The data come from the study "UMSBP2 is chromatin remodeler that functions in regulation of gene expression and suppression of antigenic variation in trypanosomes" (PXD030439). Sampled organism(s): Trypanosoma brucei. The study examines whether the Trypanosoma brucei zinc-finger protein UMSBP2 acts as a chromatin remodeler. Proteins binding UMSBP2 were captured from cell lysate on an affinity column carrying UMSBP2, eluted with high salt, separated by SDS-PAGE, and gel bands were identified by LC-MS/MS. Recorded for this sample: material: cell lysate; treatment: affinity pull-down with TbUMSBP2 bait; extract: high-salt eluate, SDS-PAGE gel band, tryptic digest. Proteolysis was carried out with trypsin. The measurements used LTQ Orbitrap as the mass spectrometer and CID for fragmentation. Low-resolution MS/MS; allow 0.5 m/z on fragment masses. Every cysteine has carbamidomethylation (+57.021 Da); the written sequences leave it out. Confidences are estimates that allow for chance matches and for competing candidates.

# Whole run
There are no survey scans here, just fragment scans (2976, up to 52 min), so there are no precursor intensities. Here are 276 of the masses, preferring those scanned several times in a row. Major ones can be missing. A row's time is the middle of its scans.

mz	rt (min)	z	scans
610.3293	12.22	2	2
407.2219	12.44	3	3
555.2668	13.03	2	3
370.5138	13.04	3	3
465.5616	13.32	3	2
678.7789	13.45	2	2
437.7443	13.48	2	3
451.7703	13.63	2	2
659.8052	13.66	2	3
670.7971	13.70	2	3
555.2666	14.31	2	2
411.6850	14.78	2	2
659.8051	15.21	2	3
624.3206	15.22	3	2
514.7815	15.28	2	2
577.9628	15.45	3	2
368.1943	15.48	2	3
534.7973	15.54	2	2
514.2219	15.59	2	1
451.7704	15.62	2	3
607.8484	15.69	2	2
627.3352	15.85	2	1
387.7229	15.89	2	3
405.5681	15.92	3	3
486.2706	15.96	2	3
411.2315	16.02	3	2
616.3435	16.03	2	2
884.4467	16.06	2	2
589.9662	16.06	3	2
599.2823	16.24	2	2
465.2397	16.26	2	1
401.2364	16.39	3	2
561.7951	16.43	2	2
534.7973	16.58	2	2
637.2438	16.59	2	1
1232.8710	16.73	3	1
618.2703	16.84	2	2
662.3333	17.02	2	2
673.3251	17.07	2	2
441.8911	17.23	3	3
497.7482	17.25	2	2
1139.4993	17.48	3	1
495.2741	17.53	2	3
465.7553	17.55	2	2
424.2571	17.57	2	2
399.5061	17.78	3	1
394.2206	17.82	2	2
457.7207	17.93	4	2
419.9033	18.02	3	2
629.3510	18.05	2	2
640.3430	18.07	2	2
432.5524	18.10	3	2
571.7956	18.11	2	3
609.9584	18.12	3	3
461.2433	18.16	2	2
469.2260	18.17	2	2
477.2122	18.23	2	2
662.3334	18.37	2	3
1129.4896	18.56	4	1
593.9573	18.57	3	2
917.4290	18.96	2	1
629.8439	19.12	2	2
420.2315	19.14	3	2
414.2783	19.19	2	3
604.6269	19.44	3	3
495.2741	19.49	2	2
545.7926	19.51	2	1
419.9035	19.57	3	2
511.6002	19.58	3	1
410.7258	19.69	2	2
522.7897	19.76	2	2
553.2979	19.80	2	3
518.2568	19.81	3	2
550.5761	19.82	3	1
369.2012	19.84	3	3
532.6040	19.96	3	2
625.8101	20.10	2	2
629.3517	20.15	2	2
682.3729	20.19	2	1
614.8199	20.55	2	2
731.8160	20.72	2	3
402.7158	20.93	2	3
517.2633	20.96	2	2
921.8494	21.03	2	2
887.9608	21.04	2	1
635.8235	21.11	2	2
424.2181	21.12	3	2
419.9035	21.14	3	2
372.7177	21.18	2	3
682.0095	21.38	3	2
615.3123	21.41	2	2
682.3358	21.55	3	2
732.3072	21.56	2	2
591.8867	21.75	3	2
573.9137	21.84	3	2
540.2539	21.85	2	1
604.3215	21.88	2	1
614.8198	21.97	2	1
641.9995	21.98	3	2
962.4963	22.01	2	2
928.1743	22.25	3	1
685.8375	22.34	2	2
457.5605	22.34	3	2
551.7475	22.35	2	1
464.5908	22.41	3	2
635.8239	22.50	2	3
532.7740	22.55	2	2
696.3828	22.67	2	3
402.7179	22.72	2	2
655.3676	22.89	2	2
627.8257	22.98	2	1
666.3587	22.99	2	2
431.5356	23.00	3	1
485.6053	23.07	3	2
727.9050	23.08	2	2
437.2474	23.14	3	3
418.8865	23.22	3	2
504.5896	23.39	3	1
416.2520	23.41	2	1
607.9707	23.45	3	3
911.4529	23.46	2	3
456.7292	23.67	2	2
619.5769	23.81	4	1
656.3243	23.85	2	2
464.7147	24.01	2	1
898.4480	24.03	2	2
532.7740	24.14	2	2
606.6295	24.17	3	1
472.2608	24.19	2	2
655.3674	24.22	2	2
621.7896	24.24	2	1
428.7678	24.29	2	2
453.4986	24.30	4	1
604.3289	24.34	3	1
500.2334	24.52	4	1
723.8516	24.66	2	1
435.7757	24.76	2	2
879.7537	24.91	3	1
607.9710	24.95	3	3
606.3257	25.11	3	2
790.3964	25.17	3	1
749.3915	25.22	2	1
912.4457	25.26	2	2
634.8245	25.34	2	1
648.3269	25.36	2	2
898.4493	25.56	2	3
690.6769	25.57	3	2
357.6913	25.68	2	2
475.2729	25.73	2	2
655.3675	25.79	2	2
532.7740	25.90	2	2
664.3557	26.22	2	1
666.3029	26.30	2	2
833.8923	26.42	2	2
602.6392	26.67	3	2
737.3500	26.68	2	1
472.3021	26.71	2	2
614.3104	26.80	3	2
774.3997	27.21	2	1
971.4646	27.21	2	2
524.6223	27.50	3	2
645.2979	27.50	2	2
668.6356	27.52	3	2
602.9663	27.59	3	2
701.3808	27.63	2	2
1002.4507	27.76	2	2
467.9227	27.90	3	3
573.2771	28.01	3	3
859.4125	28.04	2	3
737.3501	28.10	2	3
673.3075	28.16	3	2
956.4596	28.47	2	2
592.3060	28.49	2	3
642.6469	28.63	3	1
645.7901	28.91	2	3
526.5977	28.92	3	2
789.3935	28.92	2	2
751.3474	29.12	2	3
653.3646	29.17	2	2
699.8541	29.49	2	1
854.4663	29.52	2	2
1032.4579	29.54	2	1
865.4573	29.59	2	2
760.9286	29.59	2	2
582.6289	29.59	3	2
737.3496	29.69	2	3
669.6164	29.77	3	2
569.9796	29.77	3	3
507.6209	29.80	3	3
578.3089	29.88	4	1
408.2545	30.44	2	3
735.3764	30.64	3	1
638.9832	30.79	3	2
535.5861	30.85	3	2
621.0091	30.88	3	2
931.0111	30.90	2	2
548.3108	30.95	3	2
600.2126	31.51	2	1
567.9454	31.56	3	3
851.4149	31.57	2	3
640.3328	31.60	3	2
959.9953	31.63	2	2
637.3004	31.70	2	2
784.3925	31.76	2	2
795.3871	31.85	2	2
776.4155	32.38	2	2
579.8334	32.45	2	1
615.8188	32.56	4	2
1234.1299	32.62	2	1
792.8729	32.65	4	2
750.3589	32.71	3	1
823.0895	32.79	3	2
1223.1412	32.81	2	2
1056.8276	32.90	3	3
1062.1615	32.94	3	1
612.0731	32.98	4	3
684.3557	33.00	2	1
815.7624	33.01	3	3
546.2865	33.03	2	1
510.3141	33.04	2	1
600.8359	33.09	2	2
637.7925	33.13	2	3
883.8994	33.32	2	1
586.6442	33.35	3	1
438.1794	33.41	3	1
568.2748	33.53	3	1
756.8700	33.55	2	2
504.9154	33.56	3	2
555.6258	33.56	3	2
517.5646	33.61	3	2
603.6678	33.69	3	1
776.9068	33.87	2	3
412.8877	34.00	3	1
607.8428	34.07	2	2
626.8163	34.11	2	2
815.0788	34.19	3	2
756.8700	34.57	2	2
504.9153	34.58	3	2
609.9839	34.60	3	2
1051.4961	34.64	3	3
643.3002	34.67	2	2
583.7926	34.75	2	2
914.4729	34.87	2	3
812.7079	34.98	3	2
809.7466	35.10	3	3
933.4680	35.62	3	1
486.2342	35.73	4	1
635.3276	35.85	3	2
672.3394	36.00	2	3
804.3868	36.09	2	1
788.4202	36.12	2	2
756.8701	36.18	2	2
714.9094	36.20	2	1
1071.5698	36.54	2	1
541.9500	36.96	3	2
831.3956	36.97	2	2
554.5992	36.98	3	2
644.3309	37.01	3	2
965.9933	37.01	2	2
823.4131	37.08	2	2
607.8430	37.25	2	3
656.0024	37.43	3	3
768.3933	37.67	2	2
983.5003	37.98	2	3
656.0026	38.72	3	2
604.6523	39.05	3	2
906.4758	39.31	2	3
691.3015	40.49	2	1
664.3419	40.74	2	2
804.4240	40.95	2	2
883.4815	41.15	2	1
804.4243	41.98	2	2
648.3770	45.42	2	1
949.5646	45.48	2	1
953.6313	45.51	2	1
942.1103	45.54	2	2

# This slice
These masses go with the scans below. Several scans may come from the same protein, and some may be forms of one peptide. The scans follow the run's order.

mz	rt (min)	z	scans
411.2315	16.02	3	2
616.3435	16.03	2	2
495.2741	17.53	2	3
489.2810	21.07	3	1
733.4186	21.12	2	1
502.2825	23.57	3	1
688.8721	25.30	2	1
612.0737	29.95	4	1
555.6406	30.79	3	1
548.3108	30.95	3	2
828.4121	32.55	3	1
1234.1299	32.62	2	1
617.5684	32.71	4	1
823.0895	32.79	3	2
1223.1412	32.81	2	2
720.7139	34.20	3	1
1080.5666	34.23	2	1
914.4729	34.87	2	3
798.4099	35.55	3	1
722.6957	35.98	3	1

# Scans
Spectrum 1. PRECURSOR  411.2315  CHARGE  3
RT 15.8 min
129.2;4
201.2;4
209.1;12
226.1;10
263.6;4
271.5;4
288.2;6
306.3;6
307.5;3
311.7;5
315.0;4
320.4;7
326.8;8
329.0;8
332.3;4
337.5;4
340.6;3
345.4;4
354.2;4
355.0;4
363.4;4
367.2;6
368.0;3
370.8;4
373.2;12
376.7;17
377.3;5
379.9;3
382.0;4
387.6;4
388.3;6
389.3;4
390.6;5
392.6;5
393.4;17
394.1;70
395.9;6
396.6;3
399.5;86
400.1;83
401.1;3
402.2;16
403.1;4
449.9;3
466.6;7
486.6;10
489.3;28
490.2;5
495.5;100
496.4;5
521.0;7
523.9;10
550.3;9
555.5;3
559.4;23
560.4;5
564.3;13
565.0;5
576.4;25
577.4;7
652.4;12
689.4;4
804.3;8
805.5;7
Identified fragments: 288.2 -> y2+ +LR, 402.2 -> y3+ +N, 489.3 -> y4+ +S, 576.4 -> y5+ +S, 689.4 -> y6+ +L, 345.4 -> y6++, 804.3 -> y7+ +D, 495.5 -> y9++ +GK, 559.4 -> y10++ +K, 373.2 -> y10+++, 329.0 -> b6++, 550.3 -> y10-H2O++, 226.1 -> b2-NH3+, 403.1 -> y3+ isotope, 490.2 -> y4+ isotope, 577.4 -> y5+ isotope
Possible peptides:
- NKGKDLSSNLR: 99%

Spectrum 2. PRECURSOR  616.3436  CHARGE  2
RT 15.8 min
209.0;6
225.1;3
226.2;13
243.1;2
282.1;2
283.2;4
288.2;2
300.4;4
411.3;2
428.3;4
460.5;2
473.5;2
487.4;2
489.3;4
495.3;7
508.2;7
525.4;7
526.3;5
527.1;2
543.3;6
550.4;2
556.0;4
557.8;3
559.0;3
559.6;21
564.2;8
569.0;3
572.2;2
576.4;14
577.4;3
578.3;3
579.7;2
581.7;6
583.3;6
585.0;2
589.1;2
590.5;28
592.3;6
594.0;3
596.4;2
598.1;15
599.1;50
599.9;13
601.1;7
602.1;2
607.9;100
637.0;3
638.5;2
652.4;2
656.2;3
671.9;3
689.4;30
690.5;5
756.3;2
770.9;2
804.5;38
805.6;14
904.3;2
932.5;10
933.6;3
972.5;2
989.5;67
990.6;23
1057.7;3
Same neutral mass as scan 1, in a different charge state and at about the same time. The peaks in common include scan 1's y2+, y4+, y5+, y6+, y7+, y9++ and y10++.
Identified fragments: 288.2 -> y2+ +LR, 489.3 -> y4+ +SN, 576.4 -> y5+ +S, 689.4 -> y6+ +L, 804.5 -> y7+ +D, 932.5 -> y8+ +K, 989.5 -> y9+ +G, 495.3 -> y9++, 559.6 -> y10++ +K, 243.1 -> b2+ +NK, 428.3 -> b4+ +GK, 543.3 -> b5+ +D, 1057.7 -> b10+, 972.5 -> y9-NH3+, 225.1 -> b2-H2O+, 226.2 -> b2-NH3+, 282.1 -> b3-H2O+, 283.2 -> b3-NH3+, 411.3 -> b4-NH3+, 525.4 -> b5-H2O+, 577.4 -> y5+ isotope, 690.5 -> y6+ isotope, 805.6 -> y7+ isotope, 933.6 -> y8+ isotope, 990.6 -> y9+ isotope
Possible peptides:
- NKGKDLSSNLR: 99%

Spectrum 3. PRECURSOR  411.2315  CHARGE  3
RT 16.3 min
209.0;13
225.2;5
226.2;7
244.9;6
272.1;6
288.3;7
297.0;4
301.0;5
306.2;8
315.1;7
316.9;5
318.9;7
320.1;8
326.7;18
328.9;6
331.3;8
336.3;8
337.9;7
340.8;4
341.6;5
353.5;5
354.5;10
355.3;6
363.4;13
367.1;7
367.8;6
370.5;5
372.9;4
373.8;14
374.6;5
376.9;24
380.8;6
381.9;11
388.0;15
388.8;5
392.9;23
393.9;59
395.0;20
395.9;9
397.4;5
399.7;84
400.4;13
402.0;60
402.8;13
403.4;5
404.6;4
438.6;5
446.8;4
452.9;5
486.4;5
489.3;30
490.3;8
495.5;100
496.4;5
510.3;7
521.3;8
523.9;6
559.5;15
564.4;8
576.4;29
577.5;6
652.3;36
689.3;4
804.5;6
The same precursor as scan 1. Shared peaks include scan 1's y2+, y3+, y4+, y5+, y6+, y7+, y9++ and y10++.
Identified fragments: 288.3 -> y2+ +LR, 402.0 -> y3+ +N, 489.3 -> y4+ +S, 576.4 -> y5+ +S, 689.3 -> y6+ +L, 804.5 -> y7+ +D, 402.8 -> y7++, 495.5 -> y9++ +GK, 559.5 -> y10++ +K, 393.9 -> y7-H2O++, 225.2 -> b2-H2O+, 363.4 -> b7-H2O++, 490.3 -> y4+ isotope, 577.5 -> y5+ isotope
Possible peptides:
- NKGKDLSSNLR: 99%

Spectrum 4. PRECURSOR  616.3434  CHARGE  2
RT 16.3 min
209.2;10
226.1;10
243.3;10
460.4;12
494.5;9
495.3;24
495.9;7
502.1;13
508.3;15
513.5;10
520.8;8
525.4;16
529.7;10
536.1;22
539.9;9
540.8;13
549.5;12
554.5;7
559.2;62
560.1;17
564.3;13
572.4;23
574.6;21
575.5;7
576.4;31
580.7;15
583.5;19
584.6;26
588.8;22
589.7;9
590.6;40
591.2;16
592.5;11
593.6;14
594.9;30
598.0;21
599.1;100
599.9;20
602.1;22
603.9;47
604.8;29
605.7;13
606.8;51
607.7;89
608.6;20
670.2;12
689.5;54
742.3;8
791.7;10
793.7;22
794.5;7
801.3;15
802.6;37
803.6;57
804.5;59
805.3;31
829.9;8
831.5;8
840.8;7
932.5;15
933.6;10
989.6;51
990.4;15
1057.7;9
The same precursor as scan 2. Shared peaks include that scan's b2+, b10+, y5+, y6+, y7+, y8+ and y9+.
Identified fragments: 576.4 -> y5+, 689.5 -> y6+ +L, 804.5 -> y7+ +D, 932.5 -> y8+ +K, 989.6 -> y9+ +G, 243.3 -> b2+ +NK, 1057.7 -> b10+, 226.1 -> b2-NH3+, 525.4 -> b5-H2O+, 607.7 -> precursor-H2O++, 805.3 -> y7+ isotope, 933.6 -> y8+ isotope, 990.4 -> y9+ isotope
Possible peptides:
- NKGKDLSSNLR: 99%

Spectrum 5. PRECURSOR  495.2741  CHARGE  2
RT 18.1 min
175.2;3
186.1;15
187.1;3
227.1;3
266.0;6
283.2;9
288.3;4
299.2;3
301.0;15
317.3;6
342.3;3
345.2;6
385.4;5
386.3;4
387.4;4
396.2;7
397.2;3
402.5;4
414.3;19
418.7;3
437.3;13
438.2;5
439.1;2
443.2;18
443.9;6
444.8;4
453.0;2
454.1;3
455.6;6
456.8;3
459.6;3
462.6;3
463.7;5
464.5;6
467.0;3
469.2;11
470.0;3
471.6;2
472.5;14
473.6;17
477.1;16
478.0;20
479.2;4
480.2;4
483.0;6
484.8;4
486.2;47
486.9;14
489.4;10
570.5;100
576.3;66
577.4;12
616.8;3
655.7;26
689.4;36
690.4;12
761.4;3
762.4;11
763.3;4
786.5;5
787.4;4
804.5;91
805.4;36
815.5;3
Relative to scan 4, the neutral mass is about 242.14 Da lighter. Recurring here: scan 4's y5+, y6+ and y7+. Shifted by that mass: scan 4's b10+ to 815.5 (b8+ here).
Identified fragments: 175.2 -> y1+ +R, 288.3 -> y2+ +L, 489.4 -> y4+ +SN, 576.3 -> y5+ +S, 689.4 -> y6+ +L, 804.5 -> y7+ +D, 186.1 -> b2+ +GK, 414.3 -> b4+ +DL, 815.5 -> b8+, 283.2 -> b3-H2O+, 396.2 -> b4-H2O+, 486.2 -> precursor-H2O++, 577.4 -> y5+ isotope, 690.4 -> y6+ isotope, 805.4 -> y7+ isotope
Possible peptides:
- GKDLSSNLR: 99%

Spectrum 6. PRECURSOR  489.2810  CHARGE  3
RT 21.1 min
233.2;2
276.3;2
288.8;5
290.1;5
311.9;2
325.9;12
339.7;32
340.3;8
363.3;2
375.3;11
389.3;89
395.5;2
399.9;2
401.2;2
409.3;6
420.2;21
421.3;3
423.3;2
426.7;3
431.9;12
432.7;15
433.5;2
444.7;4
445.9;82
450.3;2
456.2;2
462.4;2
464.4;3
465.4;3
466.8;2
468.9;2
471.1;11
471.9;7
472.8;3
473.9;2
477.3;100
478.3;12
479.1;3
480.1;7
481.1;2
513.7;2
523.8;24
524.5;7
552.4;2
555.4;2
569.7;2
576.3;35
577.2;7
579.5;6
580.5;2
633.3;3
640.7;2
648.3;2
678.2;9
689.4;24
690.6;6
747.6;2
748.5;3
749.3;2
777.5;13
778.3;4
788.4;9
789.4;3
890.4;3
Identified fragments: 276.3 -> y2+ +TR, 363.3 -> y3+ +S, 420.2 -> y4+ +G, 477.3 -> y5+ +G, 576.3 -> y6+ +V, 689.4 -> y7+ +L, 788.4 -> y8+ +V, 464.4 -> b4+, 290.1 -> b5++ +D, 339.7 -> b6++ +V, 777.5 -> b7+ +V, 389.3 -> b7++, 445.9 -> b8++ +L, 523.8 -> b10++ +VG, 552.4 -> b11++ +G, 421.3 -> y4+ isotope, 478.3 -> y5+ isotope, 577.2 -> y6+ isotope, 690.6 -> y7+ isotope, 778.3 -> b7+ isotope, 789.4 -> y8+ isotope
Possible peptides:
- RAVHDVVLVGGSTR: 99%

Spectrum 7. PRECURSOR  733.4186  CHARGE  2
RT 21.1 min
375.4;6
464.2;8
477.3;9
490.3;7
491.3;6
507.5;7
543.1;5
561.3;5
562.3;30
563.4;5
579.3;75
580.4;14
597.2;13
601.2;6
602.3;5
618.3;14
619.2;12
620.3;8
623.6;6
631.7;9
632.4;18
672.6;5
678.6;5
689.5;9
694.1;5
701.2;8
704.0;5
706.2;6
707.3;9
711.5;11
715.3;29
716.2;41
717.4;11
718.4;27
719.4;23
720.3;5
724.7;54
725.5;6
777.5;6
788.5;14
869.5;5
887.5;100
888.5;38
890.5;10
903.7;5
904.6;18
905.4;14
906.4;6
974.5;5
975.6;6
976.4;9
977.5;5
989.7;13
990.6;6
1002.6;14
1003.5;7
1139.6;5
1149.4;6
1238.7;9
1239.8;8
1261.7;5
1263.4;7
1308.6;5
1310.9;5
The same neutral mass as scan 6, at another charge and at about the same time. Shared peaks include that scan's b4+, b7+, y5+, y7+ and y8+.
Identified fragments: 477.3 -> y5+, 689.5 -> y7+ +LV, 788.5 -> y8+ +V, 887.5 -> y9+ +V, 1002.6 -> y10+ +D, 1139.6 -> y11+ +H, 1238.7 -> y12+ +V, 464.2 -> b4+, 579.3 -> b5+ +D, 777.5 -> b7+ +VV, 890.5 -> b8+ +L, 989.7 -> b9+ +V, 869.5 -> y9-H2O+, 562.3 -> b5-NH3+, 724.7 -> precursor-H2O++, 563.4 -> b5-NH3+ isotope, 580.4 -> b5+ isotope, 888.5 -> y9+ isotope, 990.6 -> b9+ isotope, 1003.5 -> y10+ isotope, 1239.8 -> y12+ isotope
Possible peptides:
- RAVHDVVLVGGSTR: 99%

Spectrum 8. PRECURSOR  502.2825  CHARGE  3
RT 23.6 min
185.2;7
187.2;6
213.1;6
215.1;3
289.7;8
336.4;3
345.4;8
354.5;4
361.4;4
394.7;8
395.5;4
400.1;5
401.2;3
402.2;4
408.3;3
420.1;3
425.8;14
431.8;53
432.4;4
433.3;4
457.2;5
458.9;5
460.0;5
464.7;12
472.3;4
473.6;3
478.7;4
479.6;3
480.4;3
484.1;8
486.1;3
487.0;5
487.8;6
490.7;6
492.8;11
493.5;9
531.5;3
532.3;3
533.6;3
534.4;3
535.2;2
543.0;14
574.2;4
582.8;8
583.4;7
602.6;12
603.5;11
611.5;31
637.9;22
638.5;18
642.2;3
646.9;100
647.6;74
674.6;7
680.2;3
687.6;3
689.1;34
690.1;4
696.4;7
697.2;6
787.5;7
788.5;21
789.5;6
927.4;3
Identified fragments: 289.7 -> y4++, 543.0 -> y8++, 611.5 -> y9++ +H, 646.9 -> y10++ +A, 431.8 -> y10+++, 696.4 -> y11++ +V, 213.1 -> b2+ +LV, 927.4 -> b8+, 637.9 -> y10-H2O++, 185.2 -> a2+, 464.7 -> b8++ or y11+++
Possible peptides:
- LVAHFTEEFKRK: 99%

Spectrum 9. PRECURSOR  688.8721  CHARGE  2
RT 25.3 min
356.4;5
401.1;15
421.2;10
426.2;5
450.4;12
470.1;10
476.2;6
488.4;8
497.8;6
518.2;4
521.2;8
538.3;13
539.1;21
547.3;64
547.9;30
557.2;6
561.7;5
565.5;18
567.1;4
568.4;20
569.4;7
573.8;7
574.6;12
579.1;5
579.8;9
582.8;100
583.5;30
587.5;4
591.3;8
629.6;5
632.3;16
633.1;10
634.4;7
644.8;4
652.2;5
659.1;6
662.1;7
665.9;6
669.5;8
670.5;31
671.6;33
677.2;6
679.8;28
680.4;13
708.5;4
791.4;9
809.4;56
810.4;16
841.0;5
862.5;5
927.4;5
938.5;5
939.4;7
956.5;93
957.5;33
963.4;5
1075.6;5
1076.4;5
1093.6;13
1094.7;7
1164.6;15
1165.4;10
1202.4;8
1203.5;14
Against scan 8, this peptide measures about 128.10 Da lighter. The peaks in common include scan 8's b8+. Shifted by that mass, divided by the ion's charge: scan 8's y9++ to 547.3 (y8++ here), y10++ to 582.8 (y9++ here), y11++ to 632.3 (y10++ here).
Identified fragments: 450.4 -> y3+ +FKR, 708.5 -> y5+ +EE, 809.4 -> y6+ +T, 956.5 -> y7+ +F, 1093.6 -> y8+ +H, 547.3 -> y8++, 1164.6 -> y9+ +A, 582.8 -> y9++, 632.3 -> y10++ +V, 421.2 -> b4+, 568.4 -> b5+ +F, 927.4 -> b8+ +TEE, 791.4 -> y6-H2O+, 938.5 -> y7-H2O+, 939.4 -> y7-NH3+, 1075.6 -> y8-H2O+, 679.8 -> precursor-H2O++, 569.4 -> b5+ isotope, 810.4 -> y6+ isotope, 957.5 -> y7+ isotope, 1094.7 -> y8+ isotope, 1165.4 -> y9+ isotope
Possible peptides:
- LVAHFTEEFKR: 99%

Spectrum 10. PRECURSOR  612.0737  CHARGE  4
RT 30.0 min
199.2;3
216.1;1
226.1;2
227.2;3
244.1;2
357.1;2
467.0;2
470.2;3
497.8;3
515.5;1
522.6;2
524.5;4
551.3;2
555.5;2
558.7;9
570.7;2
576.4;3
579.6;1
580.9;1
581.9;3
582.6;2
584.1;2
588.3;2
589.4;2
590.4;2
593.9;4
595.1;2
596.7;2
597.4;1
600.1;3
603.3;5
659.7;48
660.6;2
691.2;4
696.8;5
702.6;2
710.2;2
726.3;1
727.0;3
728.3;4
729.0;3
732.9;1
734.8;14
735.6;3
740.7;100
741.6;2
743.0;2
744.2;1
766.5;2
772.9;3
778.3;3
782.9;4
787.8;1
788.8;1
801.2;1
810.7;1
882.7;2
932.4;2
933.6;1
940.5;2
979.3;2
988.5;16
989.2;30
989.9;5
Identified fragments: 782.9 -> y14++, 988.5 -> y19++, 659.7 -> y19+++, 740.7 -> y21+++ +NE, 227.2 -> b2+ +II, 470.2 -> b4+ +NE, 199.2 -> a2+, 734.8 -> y21-H2O+++ or y21-NH3+++
Possible peptides:
- IINEPTAAAIAYGLDKADEGKER: 99%

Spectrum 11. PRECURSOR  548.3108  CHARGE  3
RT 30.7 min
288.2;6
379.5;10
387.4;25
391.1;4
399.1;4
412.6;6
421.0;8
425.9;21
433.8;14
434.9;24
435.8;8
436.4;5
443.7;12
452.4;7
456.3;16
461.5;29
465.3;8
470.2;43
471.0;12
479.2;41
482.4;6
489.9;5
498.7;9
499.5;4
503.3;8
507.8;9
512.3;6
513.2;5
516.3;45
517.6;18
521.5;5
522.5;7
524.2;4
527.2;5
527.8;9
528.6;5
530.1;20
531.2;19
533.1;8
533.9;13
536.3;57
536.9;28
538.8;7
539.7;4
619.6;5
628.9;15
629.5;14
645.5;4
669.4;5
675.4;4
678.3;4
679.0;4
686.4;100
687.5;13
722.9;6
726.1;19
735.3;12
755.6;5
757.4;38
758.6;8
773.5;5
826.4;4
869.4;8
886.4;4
Identified fragments: 288.2 -> y2+ +LR, 516.3 -> y4+ +EV, 686.4 -> y6+ +GL, 757.4 -> y7+ +A, 773.5 -> b8+, 886.4 -> b9+ +I, 443.7 -> b9++, 479.2 -> b10++ +A, 507.8 -> b11++ +G, 628.9 -> b13++ +LE, 735.3 -> b15++ +VL, 527.2 -> b5-NH3+, 434.9 -> b9-H2O++, 470.2 -> b10-H2O++, 498.7 -> b11-H2O++, 726.1 -> b15-H2O++, 387.4 -> y3+ or b8++, 687.5 -> y6+ isotope, 758.6 -> y7+ isotope
Possible peptides:
- QATKDAGTIAGLEVLR: 99%

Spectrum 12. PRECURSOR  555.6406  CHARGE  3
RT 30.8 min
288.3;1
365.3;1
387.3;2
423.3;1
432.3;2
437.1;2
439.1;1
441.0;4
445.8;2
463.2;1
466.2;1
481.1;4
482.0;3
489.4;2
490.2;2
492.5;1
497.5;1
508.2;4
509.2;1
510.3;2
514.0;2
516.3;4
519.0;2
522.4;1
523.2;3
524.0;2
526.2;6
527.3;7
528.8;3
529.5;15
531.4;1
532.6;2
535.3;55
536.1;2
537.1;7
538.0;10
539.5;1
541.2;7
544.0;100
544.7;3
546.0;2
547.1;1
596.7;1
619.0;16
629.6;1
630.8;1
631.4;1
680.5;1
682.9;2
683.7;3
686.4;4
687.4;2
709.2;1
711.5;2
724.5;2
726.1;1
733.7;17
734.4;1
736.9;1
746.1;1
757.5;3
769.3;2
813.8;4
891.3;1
Identified fragments: none
Possible peptides: none found

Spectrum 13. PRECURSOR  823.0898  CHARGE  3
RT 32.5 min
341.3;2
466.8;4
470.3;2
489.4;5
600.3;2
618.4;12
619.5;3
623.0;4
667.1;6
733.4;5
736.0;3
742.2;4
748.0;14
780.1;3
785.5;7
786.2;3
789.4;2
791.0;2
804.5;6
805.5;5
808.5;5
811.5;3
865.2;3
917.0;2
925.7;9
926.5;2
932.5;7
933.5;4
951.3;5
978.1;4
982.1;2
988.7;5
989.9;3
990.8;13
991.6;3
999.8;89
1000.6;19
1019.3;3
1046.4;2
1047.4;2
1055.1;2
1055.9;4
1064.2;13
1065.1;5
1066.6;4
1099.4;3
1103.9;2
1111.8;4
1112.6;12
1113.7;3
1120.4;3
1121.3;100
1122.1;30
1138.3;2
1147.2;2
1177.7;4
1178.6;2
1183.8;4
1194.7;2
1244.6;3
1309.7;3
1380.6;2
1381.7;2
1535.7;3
Identified fragments: none
Possible peptides: unidentified

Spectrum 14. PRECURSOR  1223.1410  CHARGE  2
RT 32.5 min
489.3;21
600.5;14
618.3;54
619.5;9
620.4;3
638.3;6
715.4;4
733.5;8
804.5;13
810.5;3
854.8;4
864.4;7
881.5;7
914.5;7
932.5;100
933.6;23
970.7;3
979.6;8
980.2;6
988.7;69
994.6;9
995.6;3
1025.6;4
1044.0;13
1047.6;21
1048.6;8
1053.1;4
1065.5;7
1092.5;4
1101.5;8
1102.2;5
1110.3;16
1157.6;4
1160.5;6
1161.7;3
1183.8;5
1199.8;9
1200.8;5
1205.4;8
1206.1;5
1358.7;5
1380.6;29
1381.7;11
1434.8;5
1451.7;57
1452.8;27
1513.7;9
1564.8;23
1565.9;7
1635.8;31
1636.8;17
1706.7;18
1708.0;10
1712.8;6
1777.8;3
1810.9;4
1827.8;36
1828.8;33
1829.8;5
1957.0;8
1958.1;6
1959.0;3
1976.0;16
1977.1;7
Identified fragments: 489.3 -> y4+, 618.3 -> y5+ +E, 733.5 -> y6+ +D, 804.5 -> y7+ +A, 932.5 -> y8+ +K, 1160.5 -> y10+ +LD, 1380.6 -> y12+ +YG, 1451.7 -> y13+ +A, 1564.8 -> y14+ +I, 1635.8 -> y15+ +A, 1706.7 -> y16+ +A, 1777.8 -> y17+ +A, 1976.0 -> y19+ +PT, 988.7 -> y19++, 1053.1 -> y20++ +E, 1110.3 -> y21++ +N, 810.5 -> b8+, 881.5 -> b9+ +A, 994.6 -> b10+ +I, 1065.5 -> b11+ +A, 1513.7 -> b15+, 1712.8 -> b17+ +KA, 1827.8 -> b18+ +D, 1957.0 -> b19+ +E, 715.4 -> y6-H2O+, 600.5 -> y11-H2O++, 1434.8 -> y13-NH3+, 1044.0 -> y20-H2O++, 1157.6 -> y22-H2O++, 864.4 -> b9-NH3+, 1810.9 -> b18-NH3+, 1047.6 -> y9+ or b11-H2O+, 1101.5 -> y21-H2O++ or y21-NH3++, 619.5 -> y5+ isotope, 933.6 -> y8+ isotope, 995.6 -> b10+ isotope, 1161.7 -> y10+ isotope, 1381.7 -> y12+ isotope, 1452.8 -> y13+ isotope, 1565.9 -> y14+ isotope, 1636.8 -> y15+ isotope, 1828.8 -> b18+ isotope, 1977.1 -> y19+ isotope
Possible peptides:
- IINEPTAAAIAYGLDKADEGKER: 99%

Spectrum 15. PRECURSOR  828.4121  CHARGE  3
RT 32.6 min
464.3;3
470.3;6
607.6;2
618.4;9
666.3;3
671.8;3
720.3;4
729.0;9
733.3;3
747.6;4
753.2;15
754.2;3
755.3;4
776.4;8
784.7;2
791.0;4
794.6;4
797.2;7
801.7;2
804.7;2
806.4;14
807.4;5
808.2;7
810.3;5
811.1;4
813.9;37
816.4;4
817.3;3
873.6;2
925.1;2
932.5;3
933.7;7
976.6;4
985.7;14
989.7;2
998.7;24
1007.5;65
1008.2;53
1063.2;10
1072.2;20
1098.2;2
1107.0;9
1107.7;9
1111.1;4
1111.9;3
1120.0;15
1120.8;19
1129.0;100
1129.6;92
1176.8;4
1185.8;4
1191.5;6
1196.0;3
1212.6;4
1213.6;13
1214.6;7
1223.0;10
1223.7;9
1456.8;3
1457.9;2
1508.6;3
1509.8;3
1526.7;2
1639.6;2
Identified fragments: 618.4 -> y5+, 733.3 -> y6+ +D, 932.5 -> y8+ +KA, 1007.5 -> y19++, 1072.2 -> y20++ +E, 1129.0 -> y21++ +N, 753.2 -> y21+++, 1185.8 -> y22++ +I, 470.3 -> b4+, 810.3 -> b8+, 776.4 -> b15++, 933.7 -> b18++ +KAD, 1063.2 -> y20-H2O++, 1120.0 -> y21-H2O++, 976.6 -> b10-H2O+
Possible peptides:
- IINEPTAAAIAYGLDKADEGKER, carrying a calcium ion in place of two protons (+37.947 Da) at an undetermined site: 40%

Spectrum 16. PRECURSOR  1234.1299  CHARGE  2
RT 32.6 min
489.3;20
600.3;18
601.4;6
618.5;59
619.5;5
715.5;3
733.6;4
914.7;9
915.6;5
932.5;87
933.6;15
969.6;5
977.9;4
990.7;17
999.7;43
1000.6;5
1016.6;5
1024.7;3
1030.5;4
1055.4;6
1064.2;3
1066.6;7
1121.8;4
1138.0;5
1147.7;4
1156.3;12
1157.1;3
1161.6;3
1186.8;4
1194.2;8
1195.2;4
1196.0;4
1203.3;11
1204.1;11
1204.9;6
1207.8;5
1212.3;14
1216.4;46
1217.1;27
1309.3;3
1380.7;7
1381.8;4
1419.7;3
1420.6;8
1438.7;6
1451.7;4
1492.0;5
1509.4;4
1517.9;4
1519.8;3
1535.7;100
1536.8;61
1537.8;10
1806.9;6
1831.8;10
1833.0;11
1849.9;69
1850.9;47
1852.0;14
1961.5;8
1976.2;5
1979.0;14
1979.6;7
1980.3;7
Identified fragments: 489.3 -> y4+, 618.5 -> y5+ +E, 932.5 -> y8+ +KAD, 1380.7 -> y12+, 1451.7 -> y13+ +A, 1976.2 -> y19+, 1064.2 -> y20++ +E[Cation:Na], 1016.6 -> b10+, 1420.6 -> b14+, 1535.7 -> b15+ +D, 1849.9 -> b18+ +KAD, 1979.0 -> b19+ +E, 1030.5 -> y9-NH3+, 999.7 -> b10-NH3+, 1517.9 -> b15-H2O+, 1831.8 -> b18-H2O+, 600.3 -> y5-H2O+ or y11-H2O++, 619.5 -> y5+ isotope, 933.6 -> y8+ isotope, 1000.6 -> b10-NH3+ isotope, 1381.8 -> y12+ isotope, 1536.8 -> b15+ isotope, 1850.9 -> b18+ isotope
Possible peptides:
- IINEPTAAAIAYGLDKADEGKER plus a sodium ion in place of a proton (+21.982 Da), site not determined: 40%

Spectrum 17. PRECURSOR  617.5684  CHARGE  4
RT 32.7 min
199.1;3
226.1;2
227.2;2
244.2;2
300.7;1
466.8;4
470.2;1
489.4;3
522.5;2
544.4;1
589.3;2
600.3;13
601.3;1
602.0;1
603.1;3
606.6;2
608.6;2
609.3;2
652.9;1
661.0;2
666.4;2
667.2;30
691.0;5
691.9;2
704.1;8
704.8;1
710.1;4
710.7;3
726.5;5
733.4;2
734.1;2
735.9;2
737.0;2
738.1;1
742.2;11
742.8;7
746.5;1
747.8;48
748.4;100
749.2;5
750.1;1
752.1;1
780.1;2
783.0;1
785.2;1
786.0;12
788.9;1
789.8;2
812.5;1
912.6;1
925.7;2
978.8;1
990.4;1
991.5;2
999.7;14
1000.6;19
Identified fragments: none
Possible peptides: no reliable match

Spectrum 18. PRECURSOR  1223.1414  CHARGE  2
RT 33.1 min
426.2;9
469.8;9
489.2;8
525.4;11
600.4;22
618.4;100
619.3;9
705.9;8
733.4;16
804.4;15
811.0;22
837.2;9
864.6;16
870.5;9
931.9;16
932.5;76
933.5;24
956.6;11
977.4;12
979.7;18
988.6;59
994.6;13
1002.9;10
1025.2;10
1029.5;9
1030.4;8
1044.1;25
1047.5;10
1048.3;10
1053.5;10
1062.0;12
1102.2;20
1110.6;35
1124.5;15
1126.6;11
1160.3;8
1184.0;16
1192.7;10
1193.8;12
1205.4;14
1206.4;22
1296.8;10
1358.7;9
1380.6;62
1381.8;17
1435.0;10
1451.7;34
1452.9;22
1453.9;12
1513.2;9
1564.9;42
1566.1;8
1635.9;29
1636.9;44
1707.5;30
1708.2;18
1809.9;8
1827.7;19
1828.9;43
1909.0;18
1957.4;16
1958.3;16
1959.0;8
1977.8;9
Same precursor as scan 14. Shared peaks include scan 14's y6+, y7+, y8+, y12+, y13+, y14+, y15+ and y19++.
Identified fragments: 489.2 -> y4+, 618.4 -> y5+ +E, 733.4 -> y6+ +D, 804.4 -> y7+ +A, 932.5 -> y8+ +K, 1047.5 -> y9+ +D, 1380.6 -> y12+ +YGL, 1451.7 -> y13+ +A, 1564.9 -> y14+ +I, 1635.9 -> y15+ +A, 988.6 -> y19++, 994.6 -> b10+, 1029.5 -> y9-H2O+, 1959.0 -> y19-NH3+, 1044.1 -> y20-H2O++, 864.6 -> b9-NH3+, 1809.9 -> b18-H2O+, 600.4 -> y11-H2O++ or y5-H2O+, 619.3 -> y5+ isotope, 933.5 -> y8+ isotope, 1452.9 -> y13+ isotope
Possible peptides:
- IINEPTAAAIAYGLDKADEGKER: 99%

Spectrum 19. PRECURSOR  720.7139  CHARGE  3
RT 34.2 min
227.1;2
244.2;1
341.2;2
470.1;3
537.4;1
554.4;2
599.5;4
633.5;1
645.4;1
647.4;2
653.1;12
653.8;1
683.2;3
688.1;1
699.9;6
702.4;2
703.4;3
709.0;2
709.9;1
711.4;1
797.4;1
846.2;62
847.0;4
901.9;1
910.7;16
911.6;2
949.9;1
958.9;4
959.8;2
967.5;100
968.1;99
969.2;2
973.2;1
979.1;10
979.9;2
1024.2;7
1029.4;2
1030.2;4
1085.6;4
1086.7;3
Relative to scan 14, the neutral mass is about 285.15 Da lighter. Moved by the same mass, divided by the ion's charge: scan 14's y19++ to 846.2 (y17++ here), y20++ to 910.7 (y18++ here), y21++ to 967.5 (y19++ here).
Identified fragments: 846.2 -> y17++, 910.7 -> y18++ +E, 967.5 -> y19++ +N, 1024.2 -> y20++ +I, 683.2 -> y20+++, 699.9 -> b14++, 979.1 -> b19++
Possible peptides:
- IINEPTAAAIAYGLDKADEGK: 90%

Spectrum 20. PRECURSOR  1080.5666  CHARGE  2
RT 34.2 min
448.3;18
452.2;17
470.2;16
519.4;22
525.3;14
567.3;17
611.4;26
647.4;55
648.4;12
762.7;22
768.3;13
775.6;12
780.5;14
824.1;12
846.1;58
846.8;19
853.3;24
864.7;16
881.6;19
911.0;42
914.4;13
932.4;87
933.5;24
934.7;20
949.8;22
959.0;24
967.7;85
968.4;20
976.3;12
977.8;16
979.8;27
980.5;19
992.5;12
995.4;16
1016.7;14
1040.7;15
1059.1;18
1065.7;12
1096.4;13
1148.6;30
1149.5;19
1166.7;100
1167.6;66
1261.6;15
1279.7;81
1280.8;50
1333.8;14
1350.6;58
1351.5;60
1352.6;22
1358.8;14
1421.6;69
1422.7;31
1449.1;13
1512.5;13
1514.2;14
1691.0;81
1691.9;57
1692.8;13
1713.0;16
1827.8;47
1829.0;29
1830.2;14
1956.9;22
The same neutral mass as scan 19, at another charge and at about the same time. Recurring here: scan 19's y17++, y18++ and y19++.
Identified fragments: 448.3 -> y4+, 519.4 -> y5+ +A, 647.4 -> y6+ +K, 932.4 -> y9+ +GLD, 1166.7 -> y11+ +AY, 1279.7 -> y12+ +I, 1350.6 -> y13+ +A, 1421.6 -> y14+ +A, 1691.0 -> y17+ +PTA, 846.1 -> y17++, 911.0 -> y18++ +E, 967.7 -> y19++ +N, 470.2 -> b4+, 567.3 -> b5+ +P, 881.6 -> b9+, 1065.7 -> b11+ +IA, 1713.0 -> b17+, 1827.8 -> b18+ +D, 1956.9 -> b19+ +E, 1148.6 -> y11-H2O+, 452.2 -> b4-H2O+, 864.7 -> b9-NH3+, 914.4 -> y9-H2O+ or b18++, 648.4 -> y6+ isotope, 933.5 -> y9+ isotope, 1149.5 -> y11-H2O+ isotope, 1167.6 -> y11+ isotope, 1280.8 -> y12+ isotope, 1422.7 -> y14+ isotope, 1691.9 -> y17+ isotope
Possible peptides:
- IINEPTAAAIAYGLDKADEGK: 99%

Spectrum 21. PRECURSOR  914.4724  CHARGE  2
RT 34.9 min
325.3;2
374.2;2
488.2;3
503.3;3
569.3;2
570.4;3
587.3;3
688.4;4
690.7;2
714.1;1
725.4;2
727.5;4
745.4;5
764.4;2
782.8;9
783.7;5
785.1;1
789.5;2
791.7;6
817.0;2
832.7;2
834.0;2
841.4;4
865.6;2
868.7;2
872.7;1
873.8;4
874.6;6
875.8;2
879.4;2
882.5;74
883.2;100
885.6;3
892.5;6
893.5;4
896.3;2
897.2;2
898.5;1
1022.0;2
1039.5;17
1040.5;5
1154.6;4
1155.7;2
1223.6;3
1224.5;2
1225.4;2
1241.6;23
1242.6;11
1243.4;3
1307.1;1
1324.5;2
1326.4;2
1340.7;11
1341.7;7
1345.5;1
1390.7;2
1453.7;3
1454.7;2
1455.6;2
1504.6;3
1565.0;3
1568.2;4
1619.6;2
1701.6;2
Identified fragments: 503.3 -> y4+, 688.4 -> y6+ +GK, 745.4 -> y7+ +G, 892.5 -> y8+ +F, 1039.5 -> y9+ +F, 1154.6 -> y10+ +D, 1241.6 -> y11+ +S, 1340.7 -> y12+ +V, 1453.7 -> y13+ +L, 791.7 -> y14++ +Q, 488.2 -> b4+, 587.3 -> b5+ +V, 789.5 -> b7+ +SD, 874.6 -> y8-H2O+, 1223.6 -> y11-H2O+, 1565.0 -> y14-NH3+, 570.4 -> b5-NH3+, 782.8 -> y14-H2O++ or y14-NH3++, 875.8 -> y8-H2O+ isotope, 893.5 -> y8+ isotope, 1040.5 -> y9+ isotope, 1155.7 -> y10+ isotope, 1224.5 -> y11-H2O+ isotope, 1242.6 -> y11+ isotope, 1341.7 -> y12+ isotope
Possible peptides:
- VM[Oxidation]QLVSDFFGGKELNK: 99%

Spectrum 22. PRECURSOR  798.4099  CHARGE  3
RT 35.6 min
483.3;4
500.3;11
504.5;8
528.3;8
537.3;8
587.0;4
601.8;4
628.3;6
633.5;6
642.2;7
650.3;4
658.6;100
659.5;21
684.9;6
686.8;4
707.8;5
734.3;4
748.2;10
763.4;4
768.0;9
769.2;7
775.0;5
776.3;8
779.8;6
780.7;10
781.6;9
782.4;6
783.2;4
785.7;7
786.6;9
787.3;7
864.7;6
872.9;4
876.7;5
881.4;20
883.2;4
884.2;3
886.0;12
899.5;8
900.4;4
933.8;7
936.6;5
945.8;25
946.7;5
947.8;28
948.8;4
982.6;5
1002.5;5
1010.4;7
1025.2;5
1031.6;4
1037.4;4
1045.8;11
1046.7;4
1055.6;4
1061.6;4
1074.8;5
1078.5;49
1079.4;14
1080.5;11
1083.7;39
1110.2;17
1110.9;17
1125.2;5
Identified fragments: 500.3 -> y4+, 628.3 -> y5+ +Q, 899.5 -> y8+ +GTL, 1055.6 -> y9+ +R, 528.3 -> y9++, 658.6 -> y11++ +LF, 945.8 -> y16++, 1083.7 -> y18++ +FE, 633.5 -> b5+, 1078.5 -> b9+, 748.2 -> b12++ +LFR, 947.8 -> b16++, 1045.8 -> b18++ +PV, 1110.2 -> b19++ +E, 881.4 -> y15++ or y8-H2O+, 900.4 -> y8+ isotope, 1079.4 -> b9+ isotope
Possible peptides:
- ARFEELCGDLFRGTLQPVER: 99%

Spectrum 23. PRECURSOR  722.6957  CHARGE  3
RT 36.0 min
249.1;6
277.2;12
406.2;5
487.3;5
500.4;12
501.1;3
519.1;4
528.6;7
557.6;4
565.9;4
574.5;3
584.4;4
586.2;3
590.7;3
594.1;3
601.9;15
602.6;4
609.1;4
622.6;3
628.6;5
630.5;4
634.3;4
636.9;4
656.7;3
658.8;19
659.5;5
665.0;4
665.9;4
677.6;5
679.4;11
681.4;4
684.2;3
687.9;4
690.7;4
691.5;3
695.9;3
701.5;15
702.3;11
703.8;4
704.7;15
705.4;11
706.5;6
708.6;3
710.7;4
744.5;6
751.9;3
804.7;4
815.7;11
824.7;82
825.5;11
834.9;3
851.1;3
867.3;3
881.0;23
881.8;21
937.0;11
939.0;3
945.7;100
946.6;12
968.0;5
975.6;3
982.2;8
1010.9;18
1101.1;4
Relative to scan 22, this peptide measures about 227.14 Da lighter. Recurring here: scan 22's y4+, y11++ and y16++. Moved by the same mass, divided by the ion's charge: scan 22's b5+ to 406.2 (b3+ here), b12++ to 634.3 (b10++ here).
Identified fragments: 500.4 -> y4+, 601.9 -> y10++, 658.8 -> y11++ +L, 744.5 -> y13++ +GD, 824.7 -> y14++ +C, 881.0 -> y15++ +L, 945.7 -> y16++ +E, 277.2 -> b2+ +FE, 406.2 -> b3+ +E, 679.4 -> b5+ +LC, 634.3 -> b10++
Possible peptides:
- FEELCGDLFRGTLQPVER: 99%

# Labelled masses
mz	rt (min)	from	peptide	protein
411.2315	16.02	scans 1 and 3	NKGKDLSSNLR	Heat shock 70 kDa protein 4 (P11145)
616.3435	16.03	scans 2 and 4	NKGKDLSSNLR	Heat shock 70 kDa protein 4 (P11145)
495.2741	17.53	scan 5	GKDLSSNLR	Heat shock 70 kDa protein 4 (P11145)
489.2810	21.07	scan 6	RAVHDVVLVGGSTR	Heat shock 70 kDa protein 4 (P11145)
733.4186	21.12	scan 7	RAVHDVVLVGGSTR	Heat shock 70 kDa protein 4 (P11145)
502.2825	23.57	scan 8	LVAHFTEEFKRK	Heat shock 70 kDa protein 4 (P11145)
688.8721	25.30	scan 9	LVAHFTEEFKR	Heat shock 70 kDa protein 4 (P11145)
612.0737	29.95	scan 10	IINEPTAAAIAYGLDKADEGKER	Heat shock 70 kDa protein 4 (P11145)
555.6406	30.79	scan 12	not assigned	-
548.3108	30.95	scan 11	QATKDAGTIAGLEVLR	Heat shock 70 kDa protein 4 (P11145)
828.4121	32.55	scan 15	IINEPTAAAIAYGLDKADEGKER, carrying a calcium ion in place of two protons (+37.947 Da) at an undetermined site (only a guess)	Heat shock 70 kDa protein 4 (P11145), if the peptide is right
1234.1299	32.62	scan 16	IINEPTAAAIAYGLDKADEGKER with a sodium ion in place of a proton (+21.982 Da) (unlocalised) (only a guess)	Heat shock 70 kDa protein 4 (P11145), if the peptide is right
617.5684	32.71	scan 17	not assigned	-
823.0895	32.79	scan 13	not assigned	-
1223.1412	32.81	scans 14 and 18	IINEPTAAAIAYGLDKADEGKER	Heat shock 70 kDa protein 4 (P11145)
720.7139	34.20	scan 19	IINEPTAAAIAYGLDKADEGK	Heat shock 70 kDa protein 4 (P11145)
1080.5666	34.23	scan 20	IINEPTAAAIAYGLDKADEGK	Heat shock 70 kDa protein 4 (P11145)
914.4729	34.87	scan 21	VM[Oxidation]QLVSDFFGGKELNK	Heat shock 70 kDa protein 4 (P11145)
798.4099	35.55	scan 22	ARFEELCGDLFRGTLQPVER	Heat shock 70 kDa protein 4 (P11145)
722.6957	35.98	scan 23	FEELCGDLFRGTLQPVER	Heat shock 70 kDa protein 4 (P11145)

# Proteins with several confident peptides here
- Scans 1, 2, 3, 4, 5, 6, 7, 8, 9, 10, 11, 14, 18, 19, 20, 21, 22 and 23: 11 peptides of Heat shock 70 kDa protein 4 (P11145). These scans cover residues 157-195, 239-261, 303-322, 332-345 and 349-364 of its 661 residues. Scans 15 and 16 may belong here too.